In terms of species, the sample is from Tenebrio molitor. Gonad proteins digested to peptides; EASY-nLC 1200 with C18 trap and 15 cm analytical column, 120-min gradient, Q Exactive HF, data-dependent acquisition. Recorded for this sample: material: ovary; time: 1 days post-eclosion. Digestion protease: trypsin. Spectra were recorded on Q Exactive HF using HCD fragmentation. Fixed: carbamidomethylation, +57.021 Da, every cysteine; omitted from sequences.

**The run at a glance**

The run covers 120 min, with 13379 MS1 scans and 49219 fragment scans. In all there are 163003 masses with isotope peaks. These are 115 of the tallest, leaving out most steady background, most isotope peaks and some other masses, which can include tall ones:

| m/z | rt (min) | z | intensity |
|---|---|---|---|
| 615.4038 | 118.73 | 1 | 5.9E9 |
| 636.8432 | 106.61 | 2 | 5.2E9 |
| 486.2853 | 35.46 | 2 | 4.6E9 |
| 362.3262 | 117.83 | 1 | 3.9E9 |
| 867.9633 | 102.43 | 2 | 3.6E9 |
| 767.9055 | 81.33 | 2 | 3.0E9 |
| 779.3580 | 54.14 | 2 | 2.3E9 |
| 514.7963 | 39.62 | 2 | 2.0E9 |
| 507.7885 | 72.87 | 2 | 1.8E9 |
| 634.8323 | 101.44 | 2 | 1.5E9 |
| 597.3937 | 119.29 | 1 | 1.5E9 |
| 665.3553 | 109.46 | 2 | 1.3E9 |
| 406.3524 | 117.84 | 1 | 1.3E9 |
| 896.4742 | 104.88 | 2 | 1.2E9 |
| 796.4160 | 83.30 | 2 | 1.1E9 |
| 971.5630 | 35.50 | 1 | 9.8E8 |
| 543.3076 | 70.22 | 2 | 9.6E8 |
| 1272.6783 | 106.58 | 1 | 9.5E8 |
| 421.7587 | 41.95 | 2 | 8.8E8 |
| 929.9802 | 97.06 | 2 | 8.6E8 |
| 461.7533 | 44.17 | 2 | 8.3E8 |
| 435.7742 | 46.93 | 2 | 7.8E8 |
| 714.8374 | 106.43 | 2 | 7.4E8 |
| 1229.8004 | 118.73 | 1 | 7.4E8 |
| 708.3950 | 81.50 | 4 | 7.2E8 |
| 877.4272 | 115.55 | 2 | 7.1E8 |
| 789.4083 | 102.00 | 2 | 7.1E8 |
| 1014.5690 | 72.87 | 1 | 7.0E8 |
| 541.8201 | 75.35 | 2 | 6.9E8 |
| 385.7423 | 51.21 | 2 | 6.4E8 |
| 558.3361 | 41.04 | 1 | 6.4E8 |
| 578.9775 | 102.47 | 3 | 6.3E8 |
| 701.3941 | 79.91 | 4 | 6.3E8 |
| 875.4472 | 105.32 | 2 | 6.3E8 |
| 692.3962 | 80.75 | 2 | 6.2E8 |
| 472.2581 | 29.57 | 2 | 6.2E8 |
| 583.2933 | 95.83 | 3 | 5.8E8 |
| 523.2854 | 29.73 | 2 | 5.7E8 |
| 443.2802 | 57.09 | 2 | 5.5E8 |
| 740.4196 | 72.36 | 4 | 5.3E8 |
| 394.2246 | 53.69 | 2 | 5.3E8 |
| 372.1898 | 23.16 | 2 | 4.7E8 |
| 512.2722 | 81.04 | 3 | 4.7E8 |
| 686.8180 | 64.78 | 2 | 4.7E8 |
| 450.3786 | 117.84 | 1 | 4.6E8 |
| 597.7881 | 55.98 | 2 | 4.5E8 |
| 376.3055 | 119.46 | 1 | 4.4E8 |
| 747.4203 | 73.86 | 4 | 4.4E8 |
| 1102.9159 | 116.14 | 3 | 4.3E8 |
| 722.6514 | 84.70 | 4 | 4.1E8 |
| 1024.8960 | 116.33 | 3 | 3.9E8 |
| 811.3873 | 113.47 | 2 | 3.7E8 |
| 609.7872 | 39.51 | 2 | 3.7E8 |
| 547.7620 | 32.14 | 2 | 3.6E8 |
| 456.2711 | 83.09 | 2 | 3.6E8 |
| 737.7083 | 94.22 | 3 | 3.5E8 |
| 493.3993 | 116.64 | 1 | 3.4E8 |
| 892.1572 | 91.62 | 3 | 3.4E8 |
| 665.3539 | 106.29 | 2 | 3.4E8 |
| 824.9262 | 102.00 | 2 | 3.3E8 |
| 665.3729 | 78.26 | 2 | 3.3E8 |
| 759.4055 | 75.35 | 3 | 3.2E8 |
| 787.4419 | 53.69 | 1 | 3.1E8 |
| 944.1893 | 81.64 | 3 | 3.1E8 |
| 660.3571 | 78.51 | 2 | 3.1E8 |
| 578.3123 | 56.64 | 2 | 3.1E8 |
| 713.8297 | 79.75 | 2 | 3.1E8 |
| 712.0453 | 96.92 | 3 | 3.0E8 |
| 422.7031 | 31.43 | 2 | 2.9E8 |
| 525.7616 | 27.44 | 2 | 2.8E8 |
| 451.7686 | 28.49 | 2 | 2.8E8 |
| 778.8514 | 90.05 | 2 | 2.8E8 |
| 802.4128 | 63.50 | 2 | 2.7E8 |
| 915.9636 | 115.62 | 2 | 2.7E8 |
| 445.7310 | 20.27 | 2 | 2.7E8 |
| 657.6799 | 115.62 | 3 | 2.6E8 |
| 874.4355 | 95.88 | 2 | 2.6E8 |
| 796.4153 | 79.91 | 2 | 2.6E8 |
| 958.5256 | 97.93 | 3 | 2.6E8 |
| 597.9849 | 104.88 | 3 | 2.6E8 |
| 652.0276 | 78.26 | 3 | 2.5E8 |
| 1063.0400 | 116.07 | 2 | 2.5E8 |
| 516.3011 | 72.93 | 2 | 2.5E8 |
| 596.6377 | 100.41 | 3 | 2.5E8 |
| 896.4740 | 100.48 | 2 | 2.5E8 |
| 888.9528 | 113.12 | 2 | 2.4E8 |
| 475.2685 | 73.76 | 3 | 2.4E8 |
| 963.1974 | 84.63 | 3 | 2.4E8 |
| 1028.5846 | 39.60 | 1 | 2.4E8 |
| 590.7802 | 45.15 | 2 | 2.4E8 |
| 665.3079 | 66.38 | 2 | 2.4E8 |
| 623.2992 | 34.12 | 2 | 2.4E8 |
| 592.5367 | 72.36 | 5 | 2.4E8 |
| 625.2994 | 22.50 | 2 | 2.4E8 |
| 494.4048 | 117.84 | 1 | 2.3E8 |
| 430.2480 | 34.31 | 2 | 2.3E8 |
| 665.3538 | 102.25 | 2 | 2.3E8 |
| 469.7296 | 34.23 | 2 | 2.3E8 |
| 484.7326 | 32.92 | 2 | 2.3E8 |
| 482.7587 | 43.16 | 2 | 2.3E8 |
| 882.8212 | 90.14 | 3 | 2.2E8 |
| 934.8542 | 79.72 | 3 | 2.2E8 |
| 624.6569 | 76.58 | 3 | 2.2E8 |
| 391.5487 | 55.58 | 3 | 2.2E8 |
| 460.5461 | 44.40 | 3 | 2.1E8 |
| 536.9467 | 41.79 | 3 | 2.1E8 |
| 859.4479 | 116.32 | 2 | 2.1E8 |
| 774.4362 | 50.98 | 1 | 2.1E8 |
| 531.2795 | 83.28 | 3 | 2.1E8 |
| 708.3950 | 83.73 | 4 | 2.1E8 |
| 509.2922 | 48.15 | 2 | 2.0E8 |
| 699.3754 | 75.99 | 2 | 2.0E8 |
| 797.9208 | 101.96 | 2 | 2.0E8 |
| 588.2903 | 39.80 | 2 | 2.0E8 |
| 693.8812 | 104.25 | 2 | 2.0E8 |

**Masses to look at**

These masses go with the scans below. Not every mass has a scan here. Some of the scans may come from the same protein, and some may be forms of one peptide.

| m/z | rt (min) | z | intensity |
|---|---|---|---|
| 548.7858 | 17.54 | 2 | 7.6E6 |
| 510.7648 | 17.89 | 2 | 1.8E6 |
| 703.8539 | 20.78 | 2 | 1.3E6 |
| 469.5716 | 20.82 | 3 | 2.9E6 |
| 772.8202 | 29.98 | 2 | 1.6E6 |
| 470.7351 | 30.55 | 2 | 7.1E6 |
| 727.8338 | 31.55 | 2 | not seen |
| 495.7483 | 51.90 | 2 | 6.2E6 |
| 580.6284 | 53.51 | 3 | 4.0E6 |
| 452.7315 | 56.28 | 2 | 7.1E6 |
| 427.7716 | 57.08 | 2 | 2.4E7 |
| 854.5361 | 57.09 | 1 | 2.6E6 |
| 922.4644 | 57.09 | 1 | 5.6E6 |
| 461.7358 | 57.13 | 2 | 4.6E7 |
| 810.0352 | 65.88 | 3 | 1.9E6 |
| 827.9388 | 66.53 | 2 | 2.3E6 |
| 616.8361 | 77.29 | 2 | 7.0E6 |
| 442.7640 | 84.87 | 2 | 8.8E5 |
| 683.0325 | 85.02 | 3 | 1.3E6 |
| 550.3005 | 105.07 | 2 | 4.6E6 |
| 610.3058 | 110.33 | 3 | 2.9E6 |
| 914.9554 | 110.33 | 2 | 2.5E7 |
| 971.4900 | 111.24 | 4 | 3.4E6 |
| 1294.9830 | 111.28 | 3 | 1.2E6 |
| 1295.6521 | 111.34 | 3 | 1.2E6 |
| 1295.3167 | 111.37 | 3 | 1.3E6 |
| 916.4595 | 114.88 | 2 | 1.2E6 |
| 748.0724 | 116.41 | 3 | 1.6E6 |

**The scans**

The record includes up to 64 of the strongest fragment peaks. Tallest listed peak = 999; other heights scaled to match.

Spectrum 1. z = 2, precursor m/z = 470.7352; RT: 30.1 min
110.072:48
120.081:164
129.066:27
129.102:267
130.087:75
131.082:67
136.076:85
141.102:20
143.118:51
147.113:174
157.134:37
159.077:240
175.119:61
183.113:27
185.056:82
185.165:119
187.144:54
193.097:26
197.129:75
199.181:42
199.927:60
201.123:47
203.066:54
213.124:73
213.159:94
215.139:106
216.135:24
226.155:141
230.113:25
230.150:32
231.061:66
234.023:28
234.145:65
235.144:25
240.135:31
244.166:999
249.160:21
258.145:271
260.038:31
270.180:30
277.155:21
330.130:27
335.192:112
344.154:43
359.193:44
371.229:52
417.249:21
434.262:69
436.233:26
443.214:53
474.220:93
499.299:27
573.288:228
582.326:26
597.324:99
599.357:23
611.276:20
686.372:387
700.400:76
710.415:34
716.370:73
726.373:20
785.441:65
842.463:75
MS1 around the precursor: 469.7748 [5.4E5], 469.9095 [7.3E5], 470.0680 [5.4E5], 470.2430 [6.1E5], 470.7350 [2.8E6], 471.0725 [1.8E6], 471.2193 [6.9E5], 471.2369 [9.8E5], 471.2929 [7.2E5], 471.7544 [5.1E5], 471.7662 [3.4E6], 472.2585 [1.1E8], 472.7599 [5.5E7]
Matched peaks: [(129.102, "y1-18"), (147.113, "y1"), (335.192, "y3"), (597.324, "y5"), (136.076, "imm Y"), (130.087, "y1-17"), (434.262, "y4"), (231.061, "b2"), (234.145, "y2"), (203.066, "a2"), (710.415, "y6"), (216.135, "y2-18")]
Candidate sequences:
* DDLYVTSK, 99%

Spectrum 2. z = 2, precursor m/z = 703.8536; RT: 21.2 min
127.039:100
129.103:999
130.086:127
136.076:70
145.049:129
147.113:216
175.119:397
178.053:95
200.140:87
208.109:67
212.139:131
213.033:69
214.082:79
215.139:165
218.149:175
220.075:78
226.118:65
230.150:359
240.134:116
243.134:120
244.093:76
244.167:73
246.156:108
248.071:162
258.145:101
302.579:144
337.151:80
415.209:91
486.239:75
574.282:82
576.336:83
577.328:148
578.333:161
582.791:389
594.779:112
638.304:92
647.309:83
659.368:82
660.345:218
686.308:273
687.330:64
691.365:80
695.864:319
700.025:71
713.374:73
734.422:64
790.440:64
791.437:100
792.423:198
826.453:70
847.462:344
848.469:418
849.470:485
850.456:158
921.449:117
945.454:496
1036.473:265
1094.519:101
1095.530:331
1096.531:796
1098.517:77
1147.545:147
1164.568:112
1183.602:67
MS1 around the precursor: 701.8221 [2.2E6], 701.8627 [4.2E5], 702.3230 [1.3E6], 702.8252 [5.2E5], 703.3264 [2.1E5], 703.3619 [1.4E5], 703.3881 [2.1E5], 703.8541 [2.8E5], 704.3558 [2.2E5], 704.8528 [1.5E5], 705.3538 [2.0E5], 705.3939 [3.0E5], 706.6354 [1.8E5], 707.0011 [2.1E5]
Matched peaks: [(129.103, "y1-18"), (582.791, "y11^2"), (1036.473, "y10"), (147.113, "y1"), (792.423, "y8"), (218.149, "y2"), (215.139, "a2"), (1147.545, "y11-17"), (130.086, "y1-17"), (243.134, "b2"), (921.449, "y9"), (1164.568, "y11"), (638.304, "y12-18^2"), (200.140, "y2-18"), (647.309, "y12^2"), (576.336, "y6"), (574.282, "y11-17^2"), (691.365, "y7")]
Candidate sequences:
* IEKDETDASSIAK, 99%

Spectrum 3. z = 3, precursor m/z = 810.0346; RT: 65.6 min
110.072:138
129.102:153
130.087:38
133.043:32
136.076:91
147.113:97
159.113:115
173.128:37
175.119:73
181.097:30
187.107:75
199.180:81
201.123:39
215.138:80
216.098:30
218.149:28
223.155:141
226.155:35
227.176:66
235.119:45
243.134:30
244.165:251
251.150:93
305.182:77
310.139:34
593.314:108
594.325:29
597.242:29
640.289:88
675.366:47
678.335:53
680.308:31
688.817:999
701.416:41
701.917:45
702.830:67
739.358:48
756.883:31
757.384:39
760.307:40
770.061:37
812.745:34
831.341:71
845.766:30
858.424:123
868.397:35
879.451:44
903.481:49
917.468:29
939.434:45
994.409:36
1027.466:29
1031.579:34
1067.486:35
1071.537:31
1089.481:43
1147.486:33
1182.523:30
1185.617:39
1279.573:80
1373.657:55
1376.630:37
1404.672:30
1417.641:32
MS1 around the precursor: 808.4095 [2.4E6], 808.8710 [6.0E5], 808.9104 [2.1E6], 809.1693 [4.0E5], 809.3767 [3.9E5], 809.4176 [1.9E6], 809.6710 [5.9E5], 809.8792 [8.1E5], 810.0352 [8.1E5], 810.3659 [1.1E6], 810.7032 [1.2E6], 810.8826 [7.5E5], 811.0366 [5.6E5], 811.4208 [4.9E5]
Matched peaks: [(129.102, "y1-18"), (223.155, "a2"), (110.072, "imm H"), (147.113, "y1"), (251.150, "b2"), (136.076, "imm Y"), (305.182, "y3"), (831.341, "b7"), (903.481, "y9"), (675.366, "y7"), (1089.481, "y19^2"), (760.307, "b6"), (201.123, "y2-17"), (130.087, "y1-17"), (994.409, "b8"), (1031.579, "y10"), (133.043, "imm C(cam)"), (597.242, "b5"), (218.149, "y2")]
Candidate sequences:
* HIDCAYAYCNEKEVGEAISAK, 99%

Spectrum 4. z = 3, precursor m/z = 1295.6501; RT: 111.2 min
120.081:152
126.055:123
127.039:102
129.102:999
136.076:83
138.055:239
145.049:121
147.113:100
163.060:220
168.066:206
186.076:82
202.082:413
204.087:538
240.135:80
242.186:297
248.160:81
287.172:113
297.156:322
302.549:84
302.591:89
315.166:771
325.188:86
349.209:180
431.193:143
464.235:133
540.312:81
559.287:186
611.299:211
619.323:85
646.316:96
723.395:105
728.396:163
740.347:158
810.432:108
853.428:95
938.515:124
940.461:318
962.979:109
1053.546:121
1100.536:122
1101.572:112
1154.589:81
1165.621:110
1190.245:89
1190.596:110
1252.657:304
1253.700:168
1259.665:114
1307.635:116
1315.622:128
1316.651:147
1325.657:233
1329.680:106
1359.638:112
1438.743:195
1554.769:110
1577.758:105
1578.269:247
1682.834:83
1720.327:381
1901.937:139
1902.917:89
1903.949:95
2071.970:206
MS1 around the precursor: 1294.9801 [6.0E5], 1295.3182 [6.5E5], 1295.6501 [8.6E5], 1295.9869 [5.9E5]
Matched peaks: [(129.102, "y1-18"), (315.166, "b3"), (202.082, "b2"), (1720.327, "y31^2"), (297.156, "b3-18"), (940.461, "y8"), (242.186, "internal-LK"), (1578.269, "y28^2+i"), (1325.657, "y12"), (611.299, "y5"), (2071.970, "y18"), (1438.743, "y13"), (559.287, "internal-PGFEK"), (349.209, "y3"), (728.396, "b7"), (740.347, "y6"), (120.081, "imm F"), (431.193, "internal-PGFE"), (464.235, "y4"), (1315.622, "y23^2"), (938.515, "b9"), (1100.536, "y19^2"), (1053.546, "y9"), (1307.635, "b24^2"), (287.172, "a3"), (1577.758, "y28^2"), (147.113, "y1"), (853.428, "y7"), (325.188, "internal-PLN"), (136.076, "imm Y"), (1682.834, "y15"), (248.160, "y2"), (1154.589, "y10"), (540.312, "b5")]
Candidate sequences:
* NSLKPSTPLNISPGFEKPEYEDLGNTISLEFDTTK via the M+3 peak, 95%

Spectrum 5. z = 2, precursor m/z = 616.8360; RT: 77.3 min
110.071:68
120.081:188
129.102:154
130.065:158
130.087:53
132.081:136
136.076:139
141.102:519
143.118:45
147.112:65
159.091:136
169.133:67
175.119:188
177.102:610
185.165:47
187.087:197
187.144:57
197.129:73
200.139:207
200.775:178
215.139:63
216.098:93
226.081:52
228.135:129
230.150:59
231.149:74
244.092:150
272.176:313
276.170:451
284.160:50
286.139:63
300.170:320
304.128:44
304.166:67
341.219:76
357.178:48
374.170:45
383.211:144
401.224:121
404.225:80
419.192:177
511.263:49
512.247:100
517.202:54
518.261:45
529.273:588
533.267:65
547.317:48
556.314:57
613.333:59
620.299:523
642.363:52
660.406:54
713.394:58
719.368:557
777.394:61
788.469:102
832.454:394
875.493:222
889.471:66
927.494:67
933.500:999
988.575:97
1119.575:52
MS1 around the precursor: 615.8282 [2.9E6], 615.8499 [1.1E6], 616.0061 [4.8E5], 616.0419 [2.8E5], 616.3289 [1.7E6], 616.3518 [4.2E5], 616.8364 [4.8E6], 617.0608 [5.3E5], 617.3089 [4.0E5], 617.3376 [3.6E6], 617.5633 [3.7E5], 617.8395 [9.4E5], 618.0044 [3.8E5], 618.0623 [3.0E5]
Matched peaks: [(933.500, "y8"), (719.368, "y6"), (620.299, "y5"), (832.454, "y7"), (300.170, "b2"), (272.176, "a2"), (175.119, "y1"), (383.211, "b3-18"), (159.091, "imm W"), (404.225, "y3"), (197.129, "internal-TL-18"), (533.267, "y4"), (215.139, "internal-TL"), (187.144, "internal-TL-28"), (1119.575, "y9")]
Candidate sequences:
* LWTLVSEQTR, 99%

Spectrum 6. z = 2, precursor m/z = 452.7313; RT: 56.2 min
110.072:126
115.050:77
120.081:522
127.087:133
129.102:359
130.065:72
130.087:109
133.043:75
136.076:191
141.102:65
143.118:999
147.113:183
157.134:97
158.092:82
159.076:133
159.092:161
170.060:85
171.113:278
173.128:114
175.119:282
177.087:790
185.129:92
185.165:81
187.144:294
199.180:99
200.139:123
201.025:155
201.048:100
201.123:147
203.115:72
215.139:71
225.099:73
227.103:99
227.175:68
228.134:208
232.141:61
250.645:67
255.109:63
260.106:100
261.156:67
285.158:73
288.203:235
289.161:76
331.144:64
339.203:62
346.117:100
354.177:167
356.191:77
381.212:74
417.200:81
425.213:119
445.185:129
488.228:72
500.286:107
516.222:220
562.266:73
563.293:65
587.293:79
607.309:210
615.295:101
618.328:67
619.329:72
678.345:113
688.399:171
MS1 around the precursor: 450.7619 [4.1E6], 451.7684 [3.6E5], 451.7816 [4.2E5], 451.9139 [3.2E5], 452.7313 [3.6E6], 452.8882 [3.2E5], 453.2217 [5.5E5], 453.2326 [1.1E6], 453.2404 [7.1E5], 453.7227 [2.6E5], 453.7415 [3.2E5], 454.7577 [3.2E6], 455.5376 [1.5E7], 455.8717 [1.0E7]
Matched peaks: [(143.118, "a2"), (177.087, "y2"), (171.113, "b2"), (516.222, "b6"), (228.134, "b3"), (159.076, "y2-18"), (200.139, "a3"), (615.295, "b7"), (346.117, "internal-GGAC"), (587.293, "a7"), (356.191, "b5"), (133.043, "imm C(cam)"), (285.158, "b4"), (488.228, "a6"), (331.144, "internal-ACV")]
Candidate sequences:
* AVGGACVLSA, 90%

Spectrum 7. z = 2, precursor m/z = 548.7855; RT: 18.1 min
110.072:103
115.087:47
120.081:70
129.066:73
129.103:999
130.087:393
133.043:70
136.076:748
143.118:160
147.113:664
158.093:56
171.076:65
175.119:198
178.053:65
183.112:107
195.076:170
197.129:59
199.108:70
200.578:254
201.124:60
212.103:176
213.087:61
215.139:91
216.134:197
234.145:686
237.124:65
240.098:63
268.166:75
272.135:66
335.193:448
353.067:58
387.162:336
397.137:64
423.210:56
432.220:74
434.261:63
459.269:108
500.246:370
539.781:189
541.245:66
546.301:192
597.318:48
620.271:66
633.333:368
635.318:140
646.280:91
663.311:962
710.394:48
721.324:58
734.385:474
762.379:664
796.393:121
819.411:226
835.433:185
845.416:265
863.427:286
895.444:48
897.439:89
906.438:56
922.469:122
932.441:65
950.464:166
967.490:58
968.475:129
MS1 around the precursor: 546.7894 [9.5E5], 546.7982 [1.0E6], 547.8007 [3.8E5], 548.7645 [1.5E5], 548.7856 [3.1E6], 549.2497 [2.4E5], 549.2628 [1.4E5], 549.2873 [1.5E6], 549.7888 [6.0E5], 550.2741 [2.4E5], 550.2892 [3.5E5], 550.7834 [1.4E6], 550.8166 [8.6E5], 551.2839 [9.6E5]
Against scan 1, the neutral mass is about 156.10 Da heavier. Shared peaks include scan 1's y1, y2, y3 and y4. Shifted by that mass: scan 1's b2 to 387.162 (b3 here).
Matched peaks: [(129.103, "y1-18"), (663.311, "b5"), (136.076, "imm Y"), (234.145, "y2"), (147.113, "y1"), (762.379, "b6"), (734.385, "a6"), (335.193, "y3"), (130.087, "y1-17"), (500.246, "b4"), (387.162, "b3"), (863.427, "b7"), (845.416, "b7-18"), (216.134, "y2-18"), (539.781, "prec-18^2"), (835.433, "a7"), (950.464, "b8"), (635.318, "a5"), (922.469, "a8"), (183.112, "internal-VT-18"), (646.280, "b5-17"), (432.220, "b7^2"), (272.135, "b2"), (932.441, "b8-18"), (434.261, "y4"), (201.124, "internal-VT"), (423.210, "b7-18^2")]
Candidate sequences:
* RDDLYVTSK, 99%

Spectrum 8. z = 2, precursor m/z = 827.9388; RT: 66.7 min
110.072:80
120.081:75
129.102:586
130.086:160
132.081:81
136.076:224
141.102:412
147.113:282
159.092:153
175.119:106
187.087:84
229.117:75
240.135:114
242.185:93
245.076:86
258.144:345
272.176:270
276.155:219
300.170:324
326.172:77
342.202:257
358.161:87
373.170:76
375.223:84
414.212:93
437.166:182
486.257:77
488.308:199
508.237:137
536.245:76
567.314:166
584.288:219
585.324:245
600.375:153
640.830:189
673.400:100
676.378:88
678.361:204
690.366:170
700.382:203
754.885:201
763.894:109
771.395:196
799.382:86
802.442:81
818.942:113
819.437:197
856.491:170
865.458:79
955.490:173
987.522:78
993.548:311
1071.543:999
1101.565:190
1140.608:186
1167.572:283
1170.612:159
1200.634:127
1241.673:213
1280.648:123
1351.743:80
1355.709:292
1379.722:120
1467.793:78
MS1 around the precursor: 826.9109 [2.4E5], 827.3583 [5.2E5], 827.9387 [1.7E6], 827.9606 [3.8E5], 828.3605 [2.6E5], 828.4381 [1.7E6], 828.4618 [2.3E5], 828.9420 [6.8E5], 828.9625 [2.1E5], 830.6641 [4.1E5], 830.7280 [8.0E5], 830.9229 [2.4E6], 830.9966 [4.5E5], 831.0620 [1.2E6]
Matched peaks: [(129.102, "y1-18"), (258.144, "y2-18"), (300.170, "b2"), (993.548, "y8"), (1355.709, "y11"), (1167.572, "b9"), (147.113, "y1"), (272.176, "a2"), (342.202, "internal-LVE"), (585.324, "y5-18"), (276.155, "y2"), (584.288, "b9^2"), (1241.673, "y10"), (678.361, "y11^2"), (700.382, "y6"), (754.885, "b12^2"), (488.308, "y4"), (819.437, "prec-18^2+i"), (771.395, "y12^2"), (640.830, "b10^2"), (1140.608, "y9"), (955.490, "b7"), (690.366, "b11^2"), (856.491, "y7"), (130.086, "y1-17"), (159.092, "imm W"), (1280.648, "b10"), (1379.722, "b11"), (818.942, "prec-18^2"), (414.212, "b3"), (799.382, "b6"), (375.223, "y3"), (110.072, "imm H"), (326.172, "internal-PDL"), (120.081, "imm F"), (229.117, "internal-DL")]
Candidate sequences:
* LWNTFHRPDLVEK, 99%

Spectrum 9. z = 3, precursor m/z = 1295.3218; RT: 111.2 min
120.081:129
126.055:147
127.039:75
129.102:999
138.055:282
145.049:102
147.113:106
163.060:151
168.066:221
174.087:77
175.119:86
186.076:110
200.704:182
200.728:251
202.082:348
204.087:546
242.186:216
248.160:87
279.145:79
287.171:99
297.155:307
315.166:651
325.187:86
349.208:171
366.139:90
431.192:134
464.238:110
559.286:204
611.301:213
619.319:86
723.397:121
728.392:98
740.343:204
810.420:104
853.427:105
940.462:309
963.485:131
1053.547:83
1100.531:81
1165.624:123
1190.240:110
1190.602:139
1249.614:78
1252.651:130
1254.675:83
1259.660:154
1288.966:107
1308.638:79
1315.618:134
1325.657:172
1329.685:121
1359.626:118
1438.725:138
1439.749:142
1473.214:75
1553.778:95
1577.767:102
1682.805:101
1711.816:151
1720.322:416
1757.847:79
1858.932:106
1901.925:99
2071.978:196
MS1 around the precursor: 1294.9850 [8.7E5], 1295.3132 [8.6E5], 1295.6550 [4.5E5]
Matched peaks: [(129.102, "y1-18"), (315.166, "b3"), (1720.322, "y31^2"), (202.082, "b2"), (940.462, "y8"), (297.155, "b3-18"), (242.186, "internal-LK"), (611.301, "y5"), (559.286, "internal-PGFEK"), (740.343, "y6"), (2071.978, "y18"), (1325.657, "y12"), (349.208, "y3"), (1711.816, "y31-17^2"), (1438.725, "y13"), (1315.618, "y23^2"), (431.192, "internal-PGFE"), (120.081, "imm F"), (464.238, "y4"), (1288.966, "prec-17^3"), (147.113, "y1"), (853.427, "y7"), (1577.767, "y28^2"), (1682.805, "y15"), (287.171, "a3"), (728.392, "b7"), (1553.778, "y14"), (248.160, "y2"), (325.187, "internal-PLN"), (1053.547, "y9"), (1100.531, "y19^2"), (1308.638, "y12-17"), (174.087, "a2")]
Candidate sequences:
* NSLKPSTPLNISPGFEKPEYEDLGNTISLEFDTTK via the M+2 peak, 99%

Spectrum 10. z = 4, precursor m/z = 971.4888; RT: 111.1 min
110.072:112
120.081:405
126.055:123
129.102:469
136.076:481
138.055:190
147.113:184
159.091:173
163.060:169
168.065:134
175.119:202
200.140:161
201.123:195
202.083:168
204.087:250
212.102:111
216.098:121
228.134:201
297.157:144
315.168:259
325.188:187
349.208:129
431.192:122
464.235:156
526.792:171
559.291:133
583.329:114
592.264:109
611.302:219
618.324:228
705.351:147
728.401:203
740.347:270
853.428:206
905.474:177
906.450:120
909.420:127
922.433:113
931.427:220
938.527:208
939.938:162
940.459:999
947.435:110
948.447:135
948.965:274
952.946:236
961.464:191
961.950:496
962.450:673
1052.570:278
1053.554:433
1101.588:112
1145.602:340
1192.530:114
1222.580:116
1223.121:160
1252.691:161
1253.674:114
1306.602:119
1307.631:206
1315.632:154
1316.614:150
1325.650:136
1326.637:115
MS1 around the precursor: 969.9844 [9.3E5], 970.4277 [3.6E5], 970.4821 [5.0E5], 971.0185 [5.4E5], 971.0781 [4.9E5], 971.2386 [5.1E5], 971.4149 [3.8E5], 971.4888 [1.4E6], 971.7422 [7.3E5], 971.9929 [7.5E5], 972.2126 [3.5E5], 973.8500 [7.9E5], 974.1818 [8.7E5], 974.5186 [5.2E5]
Matched peaks: [(940.459, "y8"), (136.076, "imm Y"), (129.102, "y1-18"), (1053.554, "y9"), (120.081, "imm F"), (1052.570, "b10"), (740.347, "y6"), (315.168, "b3"), (618.324, "b12-17^2"), (611.302, "y5"), (938.527, "b9"), (853.428, "y7"), (1307.631, "b24^2"), (728.401, "b7"), (228.134, "internal-LN"), (201.123, "internal-SL"), (325.188, "internal-PLN"), (147.113, "y1"), (526.792, "b10^2"), (202.083, "b2"), (1252.691, "b12"), (200.140, "internal-LN-28"), (464.235, "y4"), (1315.632, "y23^2"), (297.157, "b3-18"), (1325.650, "y12"), (559.291, "internal-PGFEK"), (349.208, "y3"), (431.192, "internal-PGFE"), (216.098, "internal-NT"), (906.450, "y24^3"), (1306.602, "y23-18^2"), (1222.580, "b22^2"), (583.329, "b11^2")]
Candidate sequences:
* NSLKPSTPLNISPGFEKPEYEDLGNTISLEFDTTK via the M+1 peak, 98%

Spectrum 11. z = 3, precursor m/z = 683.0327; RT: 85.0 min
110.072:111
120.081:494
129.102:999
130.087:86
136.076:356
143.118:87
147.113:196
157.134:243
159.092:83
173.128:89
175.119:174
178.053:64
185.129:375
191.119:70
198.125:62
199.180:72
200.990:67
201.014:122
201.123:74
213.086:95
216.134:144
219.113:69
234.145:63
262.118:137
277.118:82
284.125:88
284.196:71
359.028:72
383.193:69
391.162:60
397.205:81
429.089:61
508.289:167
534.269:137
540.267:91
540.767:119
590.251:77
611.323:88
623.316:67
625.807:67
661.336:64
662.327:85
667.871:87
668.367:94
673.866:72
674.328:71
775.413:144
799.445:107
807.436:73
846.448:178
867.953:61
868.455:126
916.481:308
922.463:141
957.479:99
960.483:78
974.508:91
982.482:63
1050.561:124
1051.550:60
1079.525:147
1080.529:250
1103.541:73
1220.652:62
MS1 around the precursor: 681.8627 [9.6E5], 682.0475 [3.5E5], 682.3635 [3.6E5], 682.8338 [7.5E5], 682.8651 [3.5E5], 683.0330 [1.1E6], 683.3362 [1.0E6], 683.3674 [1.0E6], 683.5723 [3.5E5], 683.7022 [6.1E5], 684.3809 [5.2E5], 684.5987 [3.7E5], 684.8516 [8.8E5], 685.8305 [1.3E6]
Matched peaks: [(136.076, "imm Y"), (916.481, "y17^2"), (846.448, "b17-18^2"), (175.119, "y1"), (508.289, "y4"), (216.134, "b2"), (922.463, "y8"), (868.455, "y16^2+i"), (1050.561, "y9"), (284.125, "internal-PGE"), (611.323, "y17^3"), (807.436, "y7"), (383.193, "internal-PGEV"), (623.316, "y5"), (198.125, "b2-18"), (1220.652, "y11"), (867.953, "y16^2")]
Candidate sequences:
* SKPGEVTQAVKDAIDIGYR, 99%

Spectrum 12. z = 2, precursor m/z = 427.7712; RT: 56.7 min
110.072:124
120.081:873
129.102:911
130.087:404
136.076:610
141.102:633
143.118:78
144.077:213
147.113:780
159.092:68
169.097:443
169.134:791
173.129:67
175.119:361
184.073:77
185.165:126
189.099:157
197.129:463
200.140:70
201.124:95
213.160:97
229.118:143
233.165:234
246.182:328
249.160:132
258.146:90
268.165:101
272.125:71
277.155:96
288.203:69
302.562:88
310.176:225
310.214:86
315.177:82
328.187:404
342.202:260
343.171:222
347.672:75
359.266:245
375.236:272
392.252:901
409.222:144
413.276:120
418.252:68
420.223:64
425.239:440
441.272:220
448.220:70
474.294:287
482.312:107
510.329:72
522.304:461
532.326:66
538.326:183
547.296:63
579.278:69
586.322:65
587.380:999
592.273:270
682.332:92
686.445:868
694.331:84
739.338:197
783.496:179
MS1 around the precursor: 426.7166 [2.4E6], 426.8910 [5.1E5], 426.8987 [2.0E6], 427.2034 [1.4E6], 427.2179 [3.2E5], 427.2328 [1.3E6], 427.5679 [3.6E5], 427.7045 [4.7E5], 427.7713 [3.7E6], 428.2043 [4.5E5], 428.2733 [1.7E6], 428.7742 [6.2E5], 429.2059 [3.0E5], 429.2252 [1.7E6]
Matched peaks: [(587.380, "y5"), (129.102, "y1-18"), (392.252, "y7^2"), (686.445, "y6"), (147.113, "y1"), (141.102, "a2"), (169.097, "b2"), (425.239, "internal-PVID"), (130.087, "y1-17"), (328.187, "internal-VID"), (246.182, "y2"), (474.294, "y4"), (342.202, "internal-IDI"), (359.266, "y3"), (441.272, "internal-VIDI"), (538.326, "internal-PVIDI"), (783.496, "y7"), (268.165, "b3"), (310.214, "internal-PVI")]
Candidate sequences:
* APVIDIVK, 99%

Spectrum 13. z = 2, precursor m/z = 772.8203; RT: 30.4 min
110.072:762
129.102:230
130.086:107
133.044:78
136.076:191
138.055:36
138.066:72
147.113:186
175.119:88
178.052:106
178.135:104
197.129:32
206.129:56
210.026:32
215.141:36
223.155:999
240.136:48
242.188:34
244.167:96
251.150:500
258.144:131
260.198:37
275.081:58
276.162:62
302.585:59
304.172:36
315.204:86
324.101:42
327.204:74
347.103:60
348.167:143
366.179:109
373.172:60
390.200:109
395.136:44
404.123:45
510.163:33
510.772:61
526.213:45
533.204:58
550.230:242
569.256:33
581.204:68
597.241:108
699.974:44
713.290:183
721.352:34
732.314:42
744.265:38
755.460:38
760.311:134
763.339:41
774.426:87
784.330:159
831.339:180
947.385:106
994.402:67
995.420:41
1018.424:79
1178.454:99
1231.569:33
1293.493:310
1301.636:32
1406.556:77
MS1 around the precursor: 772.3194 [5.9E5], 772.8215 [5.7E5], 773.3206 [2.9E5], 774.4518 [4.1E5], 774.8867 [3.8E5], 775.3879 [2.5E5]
Matched peaks: [(223.155, "a2"), (110.072, "imm H"), (251.150, "b2"), (1293.493, "y10"), (550.230, "y4"), (129.102, "y1-18"), (136.076, "imm Y"), (147.113, "y1"), (713.290, "y5"), (831.339, "b7"), (784.330, "y6"), (348.167, "b3-18"), (760.311, "b6"), (258.144, "y2-18"), (366.179, "b3"), (390.200, "y3"), (597.241, "b5"), (130.086, "y1-17"), (947.385, "y7"), (1178.454, "y9"), (1018.424, "y8"), (133.044, "imm C(cam)"), (1406.556, "y11"), (994.402, "b8"), (347.103, "internal-DCA"), (373.172, "y3-17"), (275.081, "internal-CN"), (533.204, "y4-17"), (404.123, "internal-CNE"), (526.213, "b4"), (395.136, "internal-CAY"), (732.314, "a6"), (324.101, "internal-YC"), (510.163, "internal-DCAY")]
Candidate sequences:
* HIDCAYAYCNEK via the M+1 peak, 99%

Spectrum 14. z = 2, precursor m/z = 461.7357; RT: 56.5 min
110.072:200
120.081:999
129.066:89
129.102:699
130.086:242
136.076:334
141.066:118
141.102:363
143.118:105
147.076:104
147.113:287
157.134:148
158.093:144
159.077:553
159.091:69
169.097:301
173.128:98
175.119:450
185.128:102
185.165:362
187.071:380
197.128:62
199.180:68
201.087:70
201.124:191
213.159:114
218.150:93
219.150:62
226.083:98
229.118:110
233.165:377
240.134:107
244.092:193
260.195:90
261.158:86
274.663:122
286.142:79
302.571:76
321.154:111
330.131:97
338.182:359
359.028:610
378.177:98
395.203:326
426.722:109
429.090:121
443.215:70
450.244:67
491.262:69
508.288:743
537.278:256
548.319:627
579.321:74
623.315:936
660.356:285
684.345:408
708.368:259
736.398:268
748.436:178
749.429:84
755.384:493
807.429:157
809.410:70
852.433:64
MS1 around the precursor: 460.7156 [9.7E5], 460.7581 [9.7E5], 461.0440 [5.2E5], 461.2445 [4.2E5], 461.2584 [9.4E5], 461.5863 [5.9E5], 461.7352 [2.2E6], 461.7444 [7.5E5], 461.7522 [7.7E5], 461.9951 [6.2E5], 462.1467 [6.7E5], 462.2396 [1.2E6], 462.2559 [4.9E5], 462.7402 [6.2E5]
Relative to scan 11, this peptide measures about 1124.62 Da lighter. Shared peaks include scan 11's y1, y4, y5 and y7.
Matched peaks: [(623.315, "y5"), (508.288, "y4"), (159.077, "a2"), (175.119, "y1"), (187.071, "b2"), (338.182, "y2"), (136.076, "imm Y"), (395.203, "y3"), (736.398, "y6"), (807.429, "y7"), (158.093, "y1-17"), (321.154, "y2-17"), (378.177, "y3-17"), (286.142, "internal-DIG"), (491.262, "y4-17")]
Candidate sequences:
* DAIDIGYR, 99%

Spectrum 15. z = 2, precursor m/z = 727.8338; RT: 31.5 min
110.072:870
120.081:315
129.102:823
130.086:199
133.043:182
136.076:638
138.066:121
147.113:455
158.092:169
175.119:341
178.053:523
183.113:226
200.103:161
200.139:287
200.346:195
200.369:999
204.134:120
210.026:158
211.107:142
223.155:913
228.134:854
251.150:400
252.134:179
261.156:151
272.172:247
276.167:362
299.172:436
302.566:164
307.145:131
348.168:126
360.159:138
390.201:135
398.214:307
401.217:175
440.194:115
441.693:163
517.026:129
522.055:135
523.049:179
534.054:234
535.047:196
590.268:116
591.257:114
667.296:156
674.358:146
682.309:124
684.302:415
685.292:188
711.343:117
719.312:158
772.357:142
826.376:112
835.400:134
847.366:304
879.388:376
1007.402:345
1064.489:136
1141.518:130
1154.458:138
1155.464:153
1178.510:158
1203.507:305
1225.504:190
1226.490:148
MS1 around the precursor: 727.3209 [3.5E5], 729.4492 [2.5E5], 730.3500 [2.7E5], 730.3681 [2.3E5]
Matched peaks: [(223.155, "a2"), (110.072, "imm H"), (129.102, "y1-18"), (136.076, "imm Y"), (147.113, "y1"), (251.150, "b2"), (1203.507, "y10"), (130.086, "y1-17"), (1178.510, "b10"), (772.357, "b7"), (1064.489, "b9"), (390.201, "y3"), (348.168, "b3-18"), (682.309, "y5")]
Candidate sequences:
* HIDTAYAYENEK via the M+1 peak, 55%

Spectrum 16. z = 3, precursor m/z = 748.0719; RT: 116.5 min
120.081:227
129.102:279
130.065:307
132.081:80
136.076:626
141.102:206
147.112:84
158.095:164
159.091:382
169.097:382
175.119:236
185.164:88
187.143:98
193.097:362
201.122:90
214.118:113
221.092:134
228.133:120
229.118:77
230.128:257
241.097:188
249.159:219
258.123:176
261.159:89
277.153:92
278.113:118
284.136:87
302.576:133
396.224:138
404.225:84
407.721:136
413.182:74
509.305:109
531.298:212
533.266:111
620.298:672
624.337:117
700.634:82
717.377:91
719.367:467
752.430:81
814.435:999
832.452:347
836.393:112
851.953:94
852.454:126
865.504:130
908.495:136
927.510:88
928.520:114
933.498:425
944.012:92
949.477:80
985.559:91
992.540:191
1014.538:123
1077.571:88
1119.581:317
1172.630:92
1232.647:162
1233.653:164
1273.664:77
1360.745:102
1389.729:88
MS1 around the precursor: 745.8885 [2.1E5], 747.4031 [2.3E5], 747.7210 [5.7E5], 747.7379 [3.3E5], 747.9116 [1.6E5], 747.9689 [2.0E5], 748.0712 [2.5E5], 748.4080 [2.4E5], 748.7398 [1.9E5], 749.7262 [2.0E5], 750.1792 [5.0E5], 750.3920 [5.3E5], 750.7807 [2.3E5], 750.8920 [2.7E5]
Matched peaks: [(814.435, "y7-18"), (620.298, "y5"), (719.367, "y6"), (933.498, "y8"), (159.091, "imm W"), (169.097, "internal-AP"), (832.452, "y7"), (1119.581, "y9"), (230.128, "a2"), (175.119, "y1"), (141.102, "internal-AP-28"), (992.540, "y17^2"), (258.123, "b2"), (1233.653, "y10+i"), (158.095, "y1-17"), (1232.647, "y10"), (396.224, "internal-PAIN"), (908.495, "y15^2"), (407.721, "y7-18^2"), (852.454, "y14^2+i"), (228.133, "internal-IN"), (624.337, "internal-PAINLD"), (533.266, "y4"), (509.305, "internal-PAINL"), (1360.745, "y11"), (851.953, "y14^2"), (944.012, "y16^2"), (201.122, "internal-LD-28"), (404.225, "y3"), (229.118, "internal-LD")]
Candidate sequences:
* WAPAINLDKLWTLVSEQTR via the M+1 peak, 99%

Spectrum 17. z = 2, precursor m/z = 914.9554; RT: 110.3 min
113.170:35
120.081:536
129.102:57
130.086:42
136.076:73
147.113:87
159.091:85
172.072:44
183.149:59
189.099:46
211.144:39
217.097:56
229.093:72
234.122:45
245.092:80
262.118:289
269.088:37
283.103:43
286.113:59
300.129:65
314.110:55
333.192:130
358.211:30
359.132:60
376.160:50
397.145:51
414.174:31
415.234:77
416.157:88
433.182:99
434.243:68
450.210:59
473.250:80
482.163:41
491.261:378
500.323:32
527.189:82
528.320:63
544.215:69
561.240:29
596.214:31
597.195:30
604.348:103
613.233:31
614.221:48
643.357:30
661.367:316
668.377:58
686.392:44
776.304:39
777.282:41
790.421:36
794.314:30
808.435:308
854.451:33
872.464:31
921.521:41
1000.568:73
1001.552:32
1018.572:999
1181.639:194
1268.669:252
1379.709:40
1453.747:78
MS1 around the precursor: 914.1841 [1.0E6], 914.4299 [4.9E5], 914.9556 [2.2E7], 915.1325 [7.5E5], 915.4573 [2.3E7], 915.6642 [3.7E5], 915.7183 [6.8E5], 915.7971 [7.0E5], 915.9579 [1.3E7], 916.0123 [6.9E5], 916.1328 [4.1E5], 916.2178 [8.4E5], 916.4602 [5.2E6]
Matched peaks: [(1018.572, "y9"), (120.081, "imm F"), (491.261, "y4"), (661.367, "y6"), (808.435, "y7"), (262.118, "b2"), (1268.669, "y11"), (1181.639, "y10"), (333.192, "y2"), (604.348, "y5"), (433.182, "b4"), (416.157, "b4-17"), (147.113, "y1"), (159.091, "imm W"), (245.092, "b2-17"), (473.250, "y4-18"), (1453.747, "y13"), (415.234, "internal-PIFG"), (136.076, "imm Y"), (1000.568, "y9-18"), (229.093, "internal-NN"), (544.215, "b5-17"), (434.243, "y3"), (300.129, "internal-NGQ"), (528.320, "internal-PIFGI"), (359.132, "b3-17"), (286.113, "internal-NNG"), (183.149, "internal-PI-28"), (129.102, "y1-18"), (376.160, "b3"), (234.122, "a2"), (172.072, "internal-NG"), (130.086, "y1-17"), (921.521, "y8"), (1379.709, "y12-17"), (211.144, "internal-PI"), (790.421, "y7-18"), (1001.552, "y9-17"), (414.174, "internal-NNGQ"), (643.357, "y6-18"), (794.314, "b7-17"), (358.211, "internal-PIF"), (561.240, "b5")]
Candidate sequences:
* FNNGQSYPIFGIGTWK, 99%

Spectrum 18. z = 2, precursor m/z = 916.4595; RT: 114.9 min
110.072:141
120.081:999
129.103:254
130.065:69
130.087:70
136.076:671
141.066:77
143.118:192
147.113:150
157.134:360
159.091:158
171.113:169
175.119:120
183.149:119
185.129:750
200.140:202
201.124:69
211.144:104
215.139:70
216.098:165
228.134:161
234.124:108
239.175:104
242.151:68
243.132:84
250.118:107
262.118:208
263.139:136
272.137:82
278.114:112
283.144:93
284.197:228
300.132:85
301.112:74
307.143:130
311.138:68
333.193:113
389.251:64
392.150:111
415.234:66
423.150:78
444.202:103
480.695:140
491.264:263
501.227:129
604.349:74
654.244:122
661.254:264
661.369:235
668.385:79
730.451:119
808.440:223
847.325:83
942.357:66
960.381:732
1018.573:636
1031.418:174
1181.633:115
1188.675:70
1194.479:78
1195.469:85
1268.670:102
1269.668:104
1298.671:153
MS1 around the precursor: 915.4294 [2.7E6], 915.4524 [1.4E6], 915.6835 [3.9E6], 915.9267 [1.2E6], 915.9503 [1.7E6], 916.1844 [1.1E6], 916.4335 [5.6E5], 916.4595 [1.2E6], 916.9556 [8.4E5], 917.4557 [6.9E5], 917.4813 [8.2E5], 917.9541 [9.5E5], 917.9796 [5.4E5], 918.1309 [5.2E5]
Matched peaks: [(120.081, "imm F"), (136.076, "imm Y"), (1018.573, "y9"), (491.264, "y4"), (129.103, "y1-18"), (661.369, "y6"), (808.440, "y7"), (262.118, "b2"), (228.134, "internal-GIG"), (159.091, "imm W"), (147.113, "y1"), (1181.633, "y10"), (333.193, "y2"), (234.124, "a2"), (1269.668, "y11+i"), (1268.670, "y11"), (300.132, "internal-NGQ"), (604.349, "y5"), (130.087, "y1-17"), (415.234, "internal-PIFG")]
Candidate sequences:
* FNNGQSYPIFGIGTWK via the M+3 peak, 98%

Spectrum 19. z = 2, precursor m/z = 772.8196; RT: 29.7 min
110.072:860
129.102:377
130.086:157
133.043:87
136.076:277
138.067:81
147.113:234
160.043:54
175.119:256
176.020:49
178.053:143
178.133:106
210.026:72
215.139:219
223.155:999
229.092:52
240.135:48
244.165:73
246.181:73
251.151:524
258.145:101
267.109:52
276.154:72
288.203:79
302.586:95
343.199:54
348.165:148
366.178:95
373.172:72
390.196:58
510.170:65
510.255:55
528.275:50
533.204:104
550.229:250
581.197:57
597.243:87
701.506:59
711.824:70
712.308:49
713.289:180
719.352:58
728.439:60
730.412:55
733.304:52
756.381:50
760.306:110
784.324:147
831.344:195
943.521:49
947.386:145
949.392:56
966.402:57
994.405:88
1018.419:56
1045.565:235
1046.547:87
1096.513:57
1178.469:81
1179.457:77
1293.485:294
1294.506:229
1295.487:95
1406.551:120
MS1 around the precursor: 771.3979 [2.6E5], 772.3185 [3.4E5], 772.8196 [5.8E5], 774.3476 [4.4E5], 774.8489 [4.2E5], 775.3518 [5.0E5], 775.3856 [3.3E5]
Matched peaks: [(223.155, "a2"), (110.072, "imm H"), (251.151, "b2"), (129.102, "y1-18"), (1293.485, "y10"), (136.076, "imm Y"), (550.229, "y4"), (147.113, "y1"), (831.344, "b7"), (713.289, "y5"), (130.086, "y1-17"), (348.165, "b3-18"), (784.324, "y6"), (947.386, "y7"), (1406.551, "y11"), (760.306, "b6"), (533.204, "y4-17"), (258.145, "y2-18"), (366.178, "b3"), (994.405, "b8"), (597.243, "b5"), (133.043, "imm C(cam)"), (1178.469, "y9"), (373.172, "y3-17"), (276.154, "y2"), (390.196, "y3"), (1018.419, "y8")]
Candidate sequences:
* HIDCAYAYCNEK via the M+1 peak, 99%

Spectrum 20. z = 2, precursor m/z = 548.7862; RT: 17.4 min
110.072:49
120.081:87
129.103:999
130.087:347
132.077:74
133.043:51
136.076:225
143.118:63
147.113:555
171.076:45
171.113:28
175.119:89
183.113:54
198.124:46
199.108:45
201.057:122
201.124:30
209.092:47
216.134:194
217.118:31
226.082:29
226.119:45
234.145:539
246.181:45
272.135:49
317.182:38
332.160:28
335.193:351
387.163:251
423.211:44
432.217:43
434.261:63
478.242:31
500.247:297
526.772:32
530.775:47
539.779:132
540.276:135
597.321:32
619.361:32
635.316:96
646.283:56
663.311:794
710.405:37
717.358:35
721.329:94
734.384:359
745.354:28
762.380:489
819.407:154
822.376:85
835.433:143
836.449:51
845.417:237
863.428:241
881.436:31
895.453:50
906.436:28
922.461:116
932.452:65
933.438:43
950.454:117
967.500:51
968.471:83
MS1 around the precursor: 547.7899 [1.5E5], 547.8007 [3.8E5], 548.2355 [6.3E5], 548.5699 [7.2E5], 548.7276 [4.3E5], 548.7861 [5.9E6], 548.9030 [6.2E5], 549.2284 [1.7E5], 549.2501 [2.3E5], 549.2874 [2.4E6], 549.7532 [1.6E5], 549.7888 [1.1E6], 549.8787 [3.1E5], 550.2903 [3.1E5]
The same precursor as scan 7. The peaks in common include scan 7's b6, b7, b7^2, b8, y1, y2, y3 and y4.
Matched peaks: [(129.103, "y1-18"), (663.311, "b5"), (147.113, "y1"), (234.145, "y2"), (762.380, "b6"), (734.384, "a6"), (335.193, "y3"), (130.087, "y1-17"), (500.247, "b4"), (387.163, "b3"), (863.428, "b7"), (845.417, "b7-18"), (136.076, "imm Y"), (216.134, "y2-18"), (835.433, "a7"), (540.276, "prec-17^2"), (539.779, "prec-18^2"), (950.454, "b8"), (922.461, "y8-18"), (635.316, "a5"), (932.452, "b8-18"), (434.261, "y4"), (646.283, "b5-17"), (183.113, "internal-VT-18"), (272.135, "b2"), (423.211, "b7-18^2"), (933.438, "b8-17"), (432.217, "b7^2"), (317.182, "y3-18"), (710.405, "y6"), (597.321, "y5"), (217.118, "y2-17"), (201.124, "internal-VT"), (745.354, "b6-17"), (332.160, "b5^2")]
Candidate sequences:
* RDDLYVTSK, 99%

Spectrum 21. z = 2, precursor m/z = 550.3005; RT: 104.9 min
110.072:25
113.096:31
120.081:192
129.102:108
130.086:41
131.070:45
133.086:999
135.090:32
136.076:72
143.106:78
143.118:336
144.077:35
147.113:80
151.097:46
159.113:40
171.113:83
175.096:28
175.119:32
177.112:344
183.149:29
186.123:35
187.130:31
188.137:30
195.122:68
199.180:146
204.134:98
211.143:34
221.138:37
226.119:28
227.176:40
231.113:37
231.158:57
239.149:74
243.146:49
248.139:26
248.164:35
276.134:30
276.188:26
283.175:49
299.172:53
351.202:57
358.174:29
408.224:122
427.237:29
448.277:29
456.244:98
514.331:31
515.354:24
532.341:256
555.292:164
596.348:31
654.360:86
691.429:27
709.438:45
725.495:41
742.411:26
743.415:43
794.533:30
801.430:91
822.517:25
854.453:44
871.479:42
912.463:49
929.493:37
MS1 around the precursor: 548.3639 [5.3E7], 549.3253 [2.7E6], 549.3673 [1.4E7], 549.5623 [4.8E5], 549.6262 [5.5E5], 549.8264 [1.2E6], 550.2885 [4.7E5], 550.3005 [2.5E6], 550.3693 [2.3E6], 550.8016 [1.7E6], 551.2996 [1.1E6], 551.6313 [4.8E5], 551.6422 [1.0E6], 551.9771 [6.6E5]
Matched peaks: [(143.118, "a2"), (120.081, "imm F"), (555.292, "y5"), (408.224, "y4"), (129.102, "y1-18"), (204.134, "y2"), (801.430, "y7"), (654.360, "y6"), (171.113, "b2"), (147.113, "y1"), (351.202, "y3"), (299.172, "b3"), (912.463, "y8-17"), (130.086, "y1-17"), (929.493, "y8"), (186.123, "y2-18")]
Candidate sequences:
* GIQFVFGFGK, 99%

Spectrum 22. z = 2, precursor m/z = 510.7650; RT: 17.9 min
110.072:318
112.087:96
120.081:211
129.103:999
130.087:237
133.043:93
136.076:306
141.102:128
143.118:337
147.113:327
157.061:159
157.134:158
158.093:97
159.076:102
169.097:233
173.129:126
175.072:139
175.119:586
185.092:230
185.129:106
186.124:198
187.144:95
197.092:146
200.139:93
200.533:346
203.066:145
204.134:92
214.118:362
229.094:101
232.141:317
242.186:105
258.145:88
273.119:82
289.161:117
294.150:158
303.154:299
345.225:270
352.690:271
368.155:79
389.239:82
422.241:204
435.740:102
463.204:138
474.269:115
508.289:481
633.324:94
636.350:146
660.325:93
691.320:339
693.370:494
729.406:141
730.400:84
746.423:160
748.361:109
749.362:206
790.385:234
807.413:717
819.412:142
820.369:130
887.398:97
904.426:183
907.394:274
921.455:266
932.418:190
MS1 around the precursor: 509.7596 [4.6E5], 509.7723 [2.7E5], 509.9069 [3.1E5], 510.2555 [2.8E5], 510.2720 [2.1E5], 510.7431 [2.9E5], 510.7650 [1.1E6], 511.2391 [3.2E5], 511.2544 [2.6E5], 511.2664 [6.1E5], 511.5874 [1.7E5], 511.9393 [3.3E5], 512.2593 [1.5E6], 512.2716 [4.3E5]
Matched peaks: [(807.413, "y7"), (175.119, "y1"), (693.370, "y6"), (508.289, "y4"), (214.118, "b2"), (232.141, "y2"), (136.076, "imm Y"), (345.225, "y3"), (921.455, "y8"), (790.385, "y7-17"), (186.124, "a2"), (904.426, "y8-17"), (636.350, "y5"), (197.092, "b2-17"), (158.093, "y1-17"), (112.087, "imm R-17"), (368.155, "b4-17")]
Candidate sequences:
* VNNGQYLGR, 99%

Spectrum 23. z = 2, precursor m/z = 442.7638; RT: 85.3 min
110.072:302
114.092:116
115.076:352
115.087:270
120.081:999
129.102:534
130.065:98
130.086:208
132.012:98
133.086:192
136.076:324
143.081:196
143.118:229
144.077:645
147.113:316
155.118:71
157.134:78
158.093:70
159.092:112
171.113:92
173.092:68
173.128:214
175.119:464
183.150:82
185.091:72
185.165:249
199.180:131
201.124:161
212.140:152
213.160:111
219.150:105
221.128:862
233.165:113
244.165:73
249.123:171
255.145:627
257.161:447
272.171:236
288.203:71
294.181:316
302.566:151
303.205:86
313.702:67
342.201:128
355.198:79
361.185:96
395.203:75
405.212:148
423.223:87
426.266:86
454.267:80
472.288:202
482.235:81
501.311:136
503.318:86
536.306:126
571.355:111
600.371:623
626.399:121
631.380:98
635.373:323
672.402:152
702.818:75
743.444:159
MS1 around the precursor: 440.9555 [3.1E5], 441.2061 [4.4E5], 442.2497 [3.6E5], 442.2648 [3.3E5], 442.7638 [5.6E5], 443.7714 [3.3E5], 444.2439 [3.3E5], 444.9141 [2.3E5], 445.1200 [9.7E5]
Matched peaks: no ion series assigned
Candidate sequences: no peptide assigned

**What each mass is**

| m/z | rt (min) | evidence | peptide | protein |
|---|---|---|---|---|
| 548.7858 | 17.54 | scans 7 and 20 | RDDLYVTSK | NADP-dependent oxidoreductase domain-containing protein (A0A8J6L751) |
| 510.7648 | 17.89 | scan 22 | VNNGQYLGR | Uncharacterized protein (A0A8J6H4G5) |
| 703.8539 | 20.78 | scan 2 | IEKDETDASSIAK | Uncharacterized protein (A0A8J6H4G5) |
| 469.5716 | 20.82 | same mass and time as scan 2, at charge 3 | IEKDETDASSIAK | Uncharacterized protein (A0A8J6H4G5) |
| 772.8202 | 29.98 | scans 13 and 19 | HIDCAYAYCNEK via the M+1 peak | NADP-dependent oxidoreductase domain-containing protein (A0A8J6L751) |
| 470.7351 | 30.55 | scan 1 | DDLYVTSK | NADP-dependent oxidoreductase domain-containing protein (A0A8J6L751) |
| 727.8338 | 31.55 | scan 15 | HIDTAYAYENEK via the M+1 peak (uncertain) | a variant or close relative of NADP-dependent oxidoreductase domain-containing protein (A0A8J6L751), if the peptide is right |
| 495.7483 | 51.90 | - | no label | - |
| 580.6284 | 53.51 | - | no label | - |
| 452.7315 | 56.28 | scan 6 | AVGGACVLSA | RpL27A |
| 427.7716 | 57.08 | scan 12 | APVIDIVK | RpL27A |
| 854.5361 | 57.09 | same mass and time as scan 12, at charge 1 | APVIDIVK | RpL27A |
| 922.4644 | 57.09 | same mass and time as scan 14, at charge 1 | DAIDIGYR | NADP-dependent oxidoreductase domain-containing protein (A0A8J6L751) |
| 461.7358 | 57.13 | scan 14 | DAIDIGYR | NADP-dependent oxidoreductase domain-containing protein (A0A8J6L751) |
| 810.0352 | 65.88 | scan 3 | HIDCAYAYCNEKEVGEAISAK | NADP-dependent oxidoreductase domain-containing protein (A0A8J6L751) |
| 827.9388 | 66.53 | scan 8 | LWNTFHRPDLVEK | NADP-dependent oxidoreductase domain-containing protein (A0A8J6L751) |
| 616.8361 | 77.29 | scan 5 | LWTLVSEQTR | RpL27A |
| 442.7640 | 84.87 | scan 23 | no label | - |
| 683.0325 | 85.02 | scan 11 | SKPGEVTQAVKDAIDIGYR | NADP-dependent oxidoreductase domain-containing protein (A0A8J6L751) |
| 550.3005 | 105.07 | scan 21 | GIQFVFGFGK | Uncharacterized protein (A0A8J6H4G5) |
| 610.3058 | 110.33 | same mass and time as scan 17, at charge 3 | FNNGQSYPIFGIGTWK | NADP-dependent oxidoreductase domain-containing protein (A0A8J6L751) |
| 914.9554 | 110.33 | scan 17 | FNNGQSYPIFGIGTWK | NADP-dependent oxidoreductase domain-containing protein (A0A8J6L751) |
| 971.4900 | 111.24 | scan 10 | NSLKPSTPLNISPGFEKPEYEDLGNTISLEFDTTK via the M+1 peak | Uncharacterized protein (A0A8J6H4G5) |
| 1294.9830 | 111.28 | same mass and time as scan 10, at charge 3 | NSLKPSTPLNISPGFEKPEYEDLGNTISLEFDTTK via the M+1 peak | Uncharacterized protein (A0A8J6H4G5) |
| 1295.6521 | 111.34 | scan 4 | NSLKPSTPLNISPGFEKPEYEDLGNTISLEFDTTK via the M+3 peak | Uncharacterized protein (A0A8J6H4G5) |
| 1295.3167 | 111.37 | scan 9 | NSLKPSTPLNISPGFEKPEYEDLGNTISLEFDTTK via the M+2 peak | Uncharacterized protein (A0A8J6H4G5) |
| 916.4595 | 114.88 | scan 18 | FNNGQSYPIFGIGTWK via the M+3 peak | NADP-dependent oxidoreductase domain-containing protein (A0A8J6L751) |
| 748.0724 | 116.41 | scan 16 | WAPAINLDKLWTLVSEQTR via the M+1 peak | RpL27A |

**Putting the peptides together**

- Scans 1, 3, 7, 8, 11, 13, 14, 17, 18, 19 and 20: 8 peptides of NADP-dependent oxidoreductase domain-containing protein (GEV33_014433, A0A8J6L751). These scans cover residues 9-64 and 72-93 of its 1175 residues. Scan 15 may belong here too.
- Scans 2, 4, 9, 10, 21 and 22: 4 peptides of Uncharacterized protein (GEV33_015000, A0A8J6H4G5). These scans cover residues 378-390, 956-965, 970-1004 and 1030-1038 of its 1142 residues.
- Scans 5, 6, 12 and 16: 4 peptides of Large ribosomal subunit protein uL15 (RpL27A, Q27021). These scans cover residues 69-87, 98-105 and 139-148 of its 148 residues.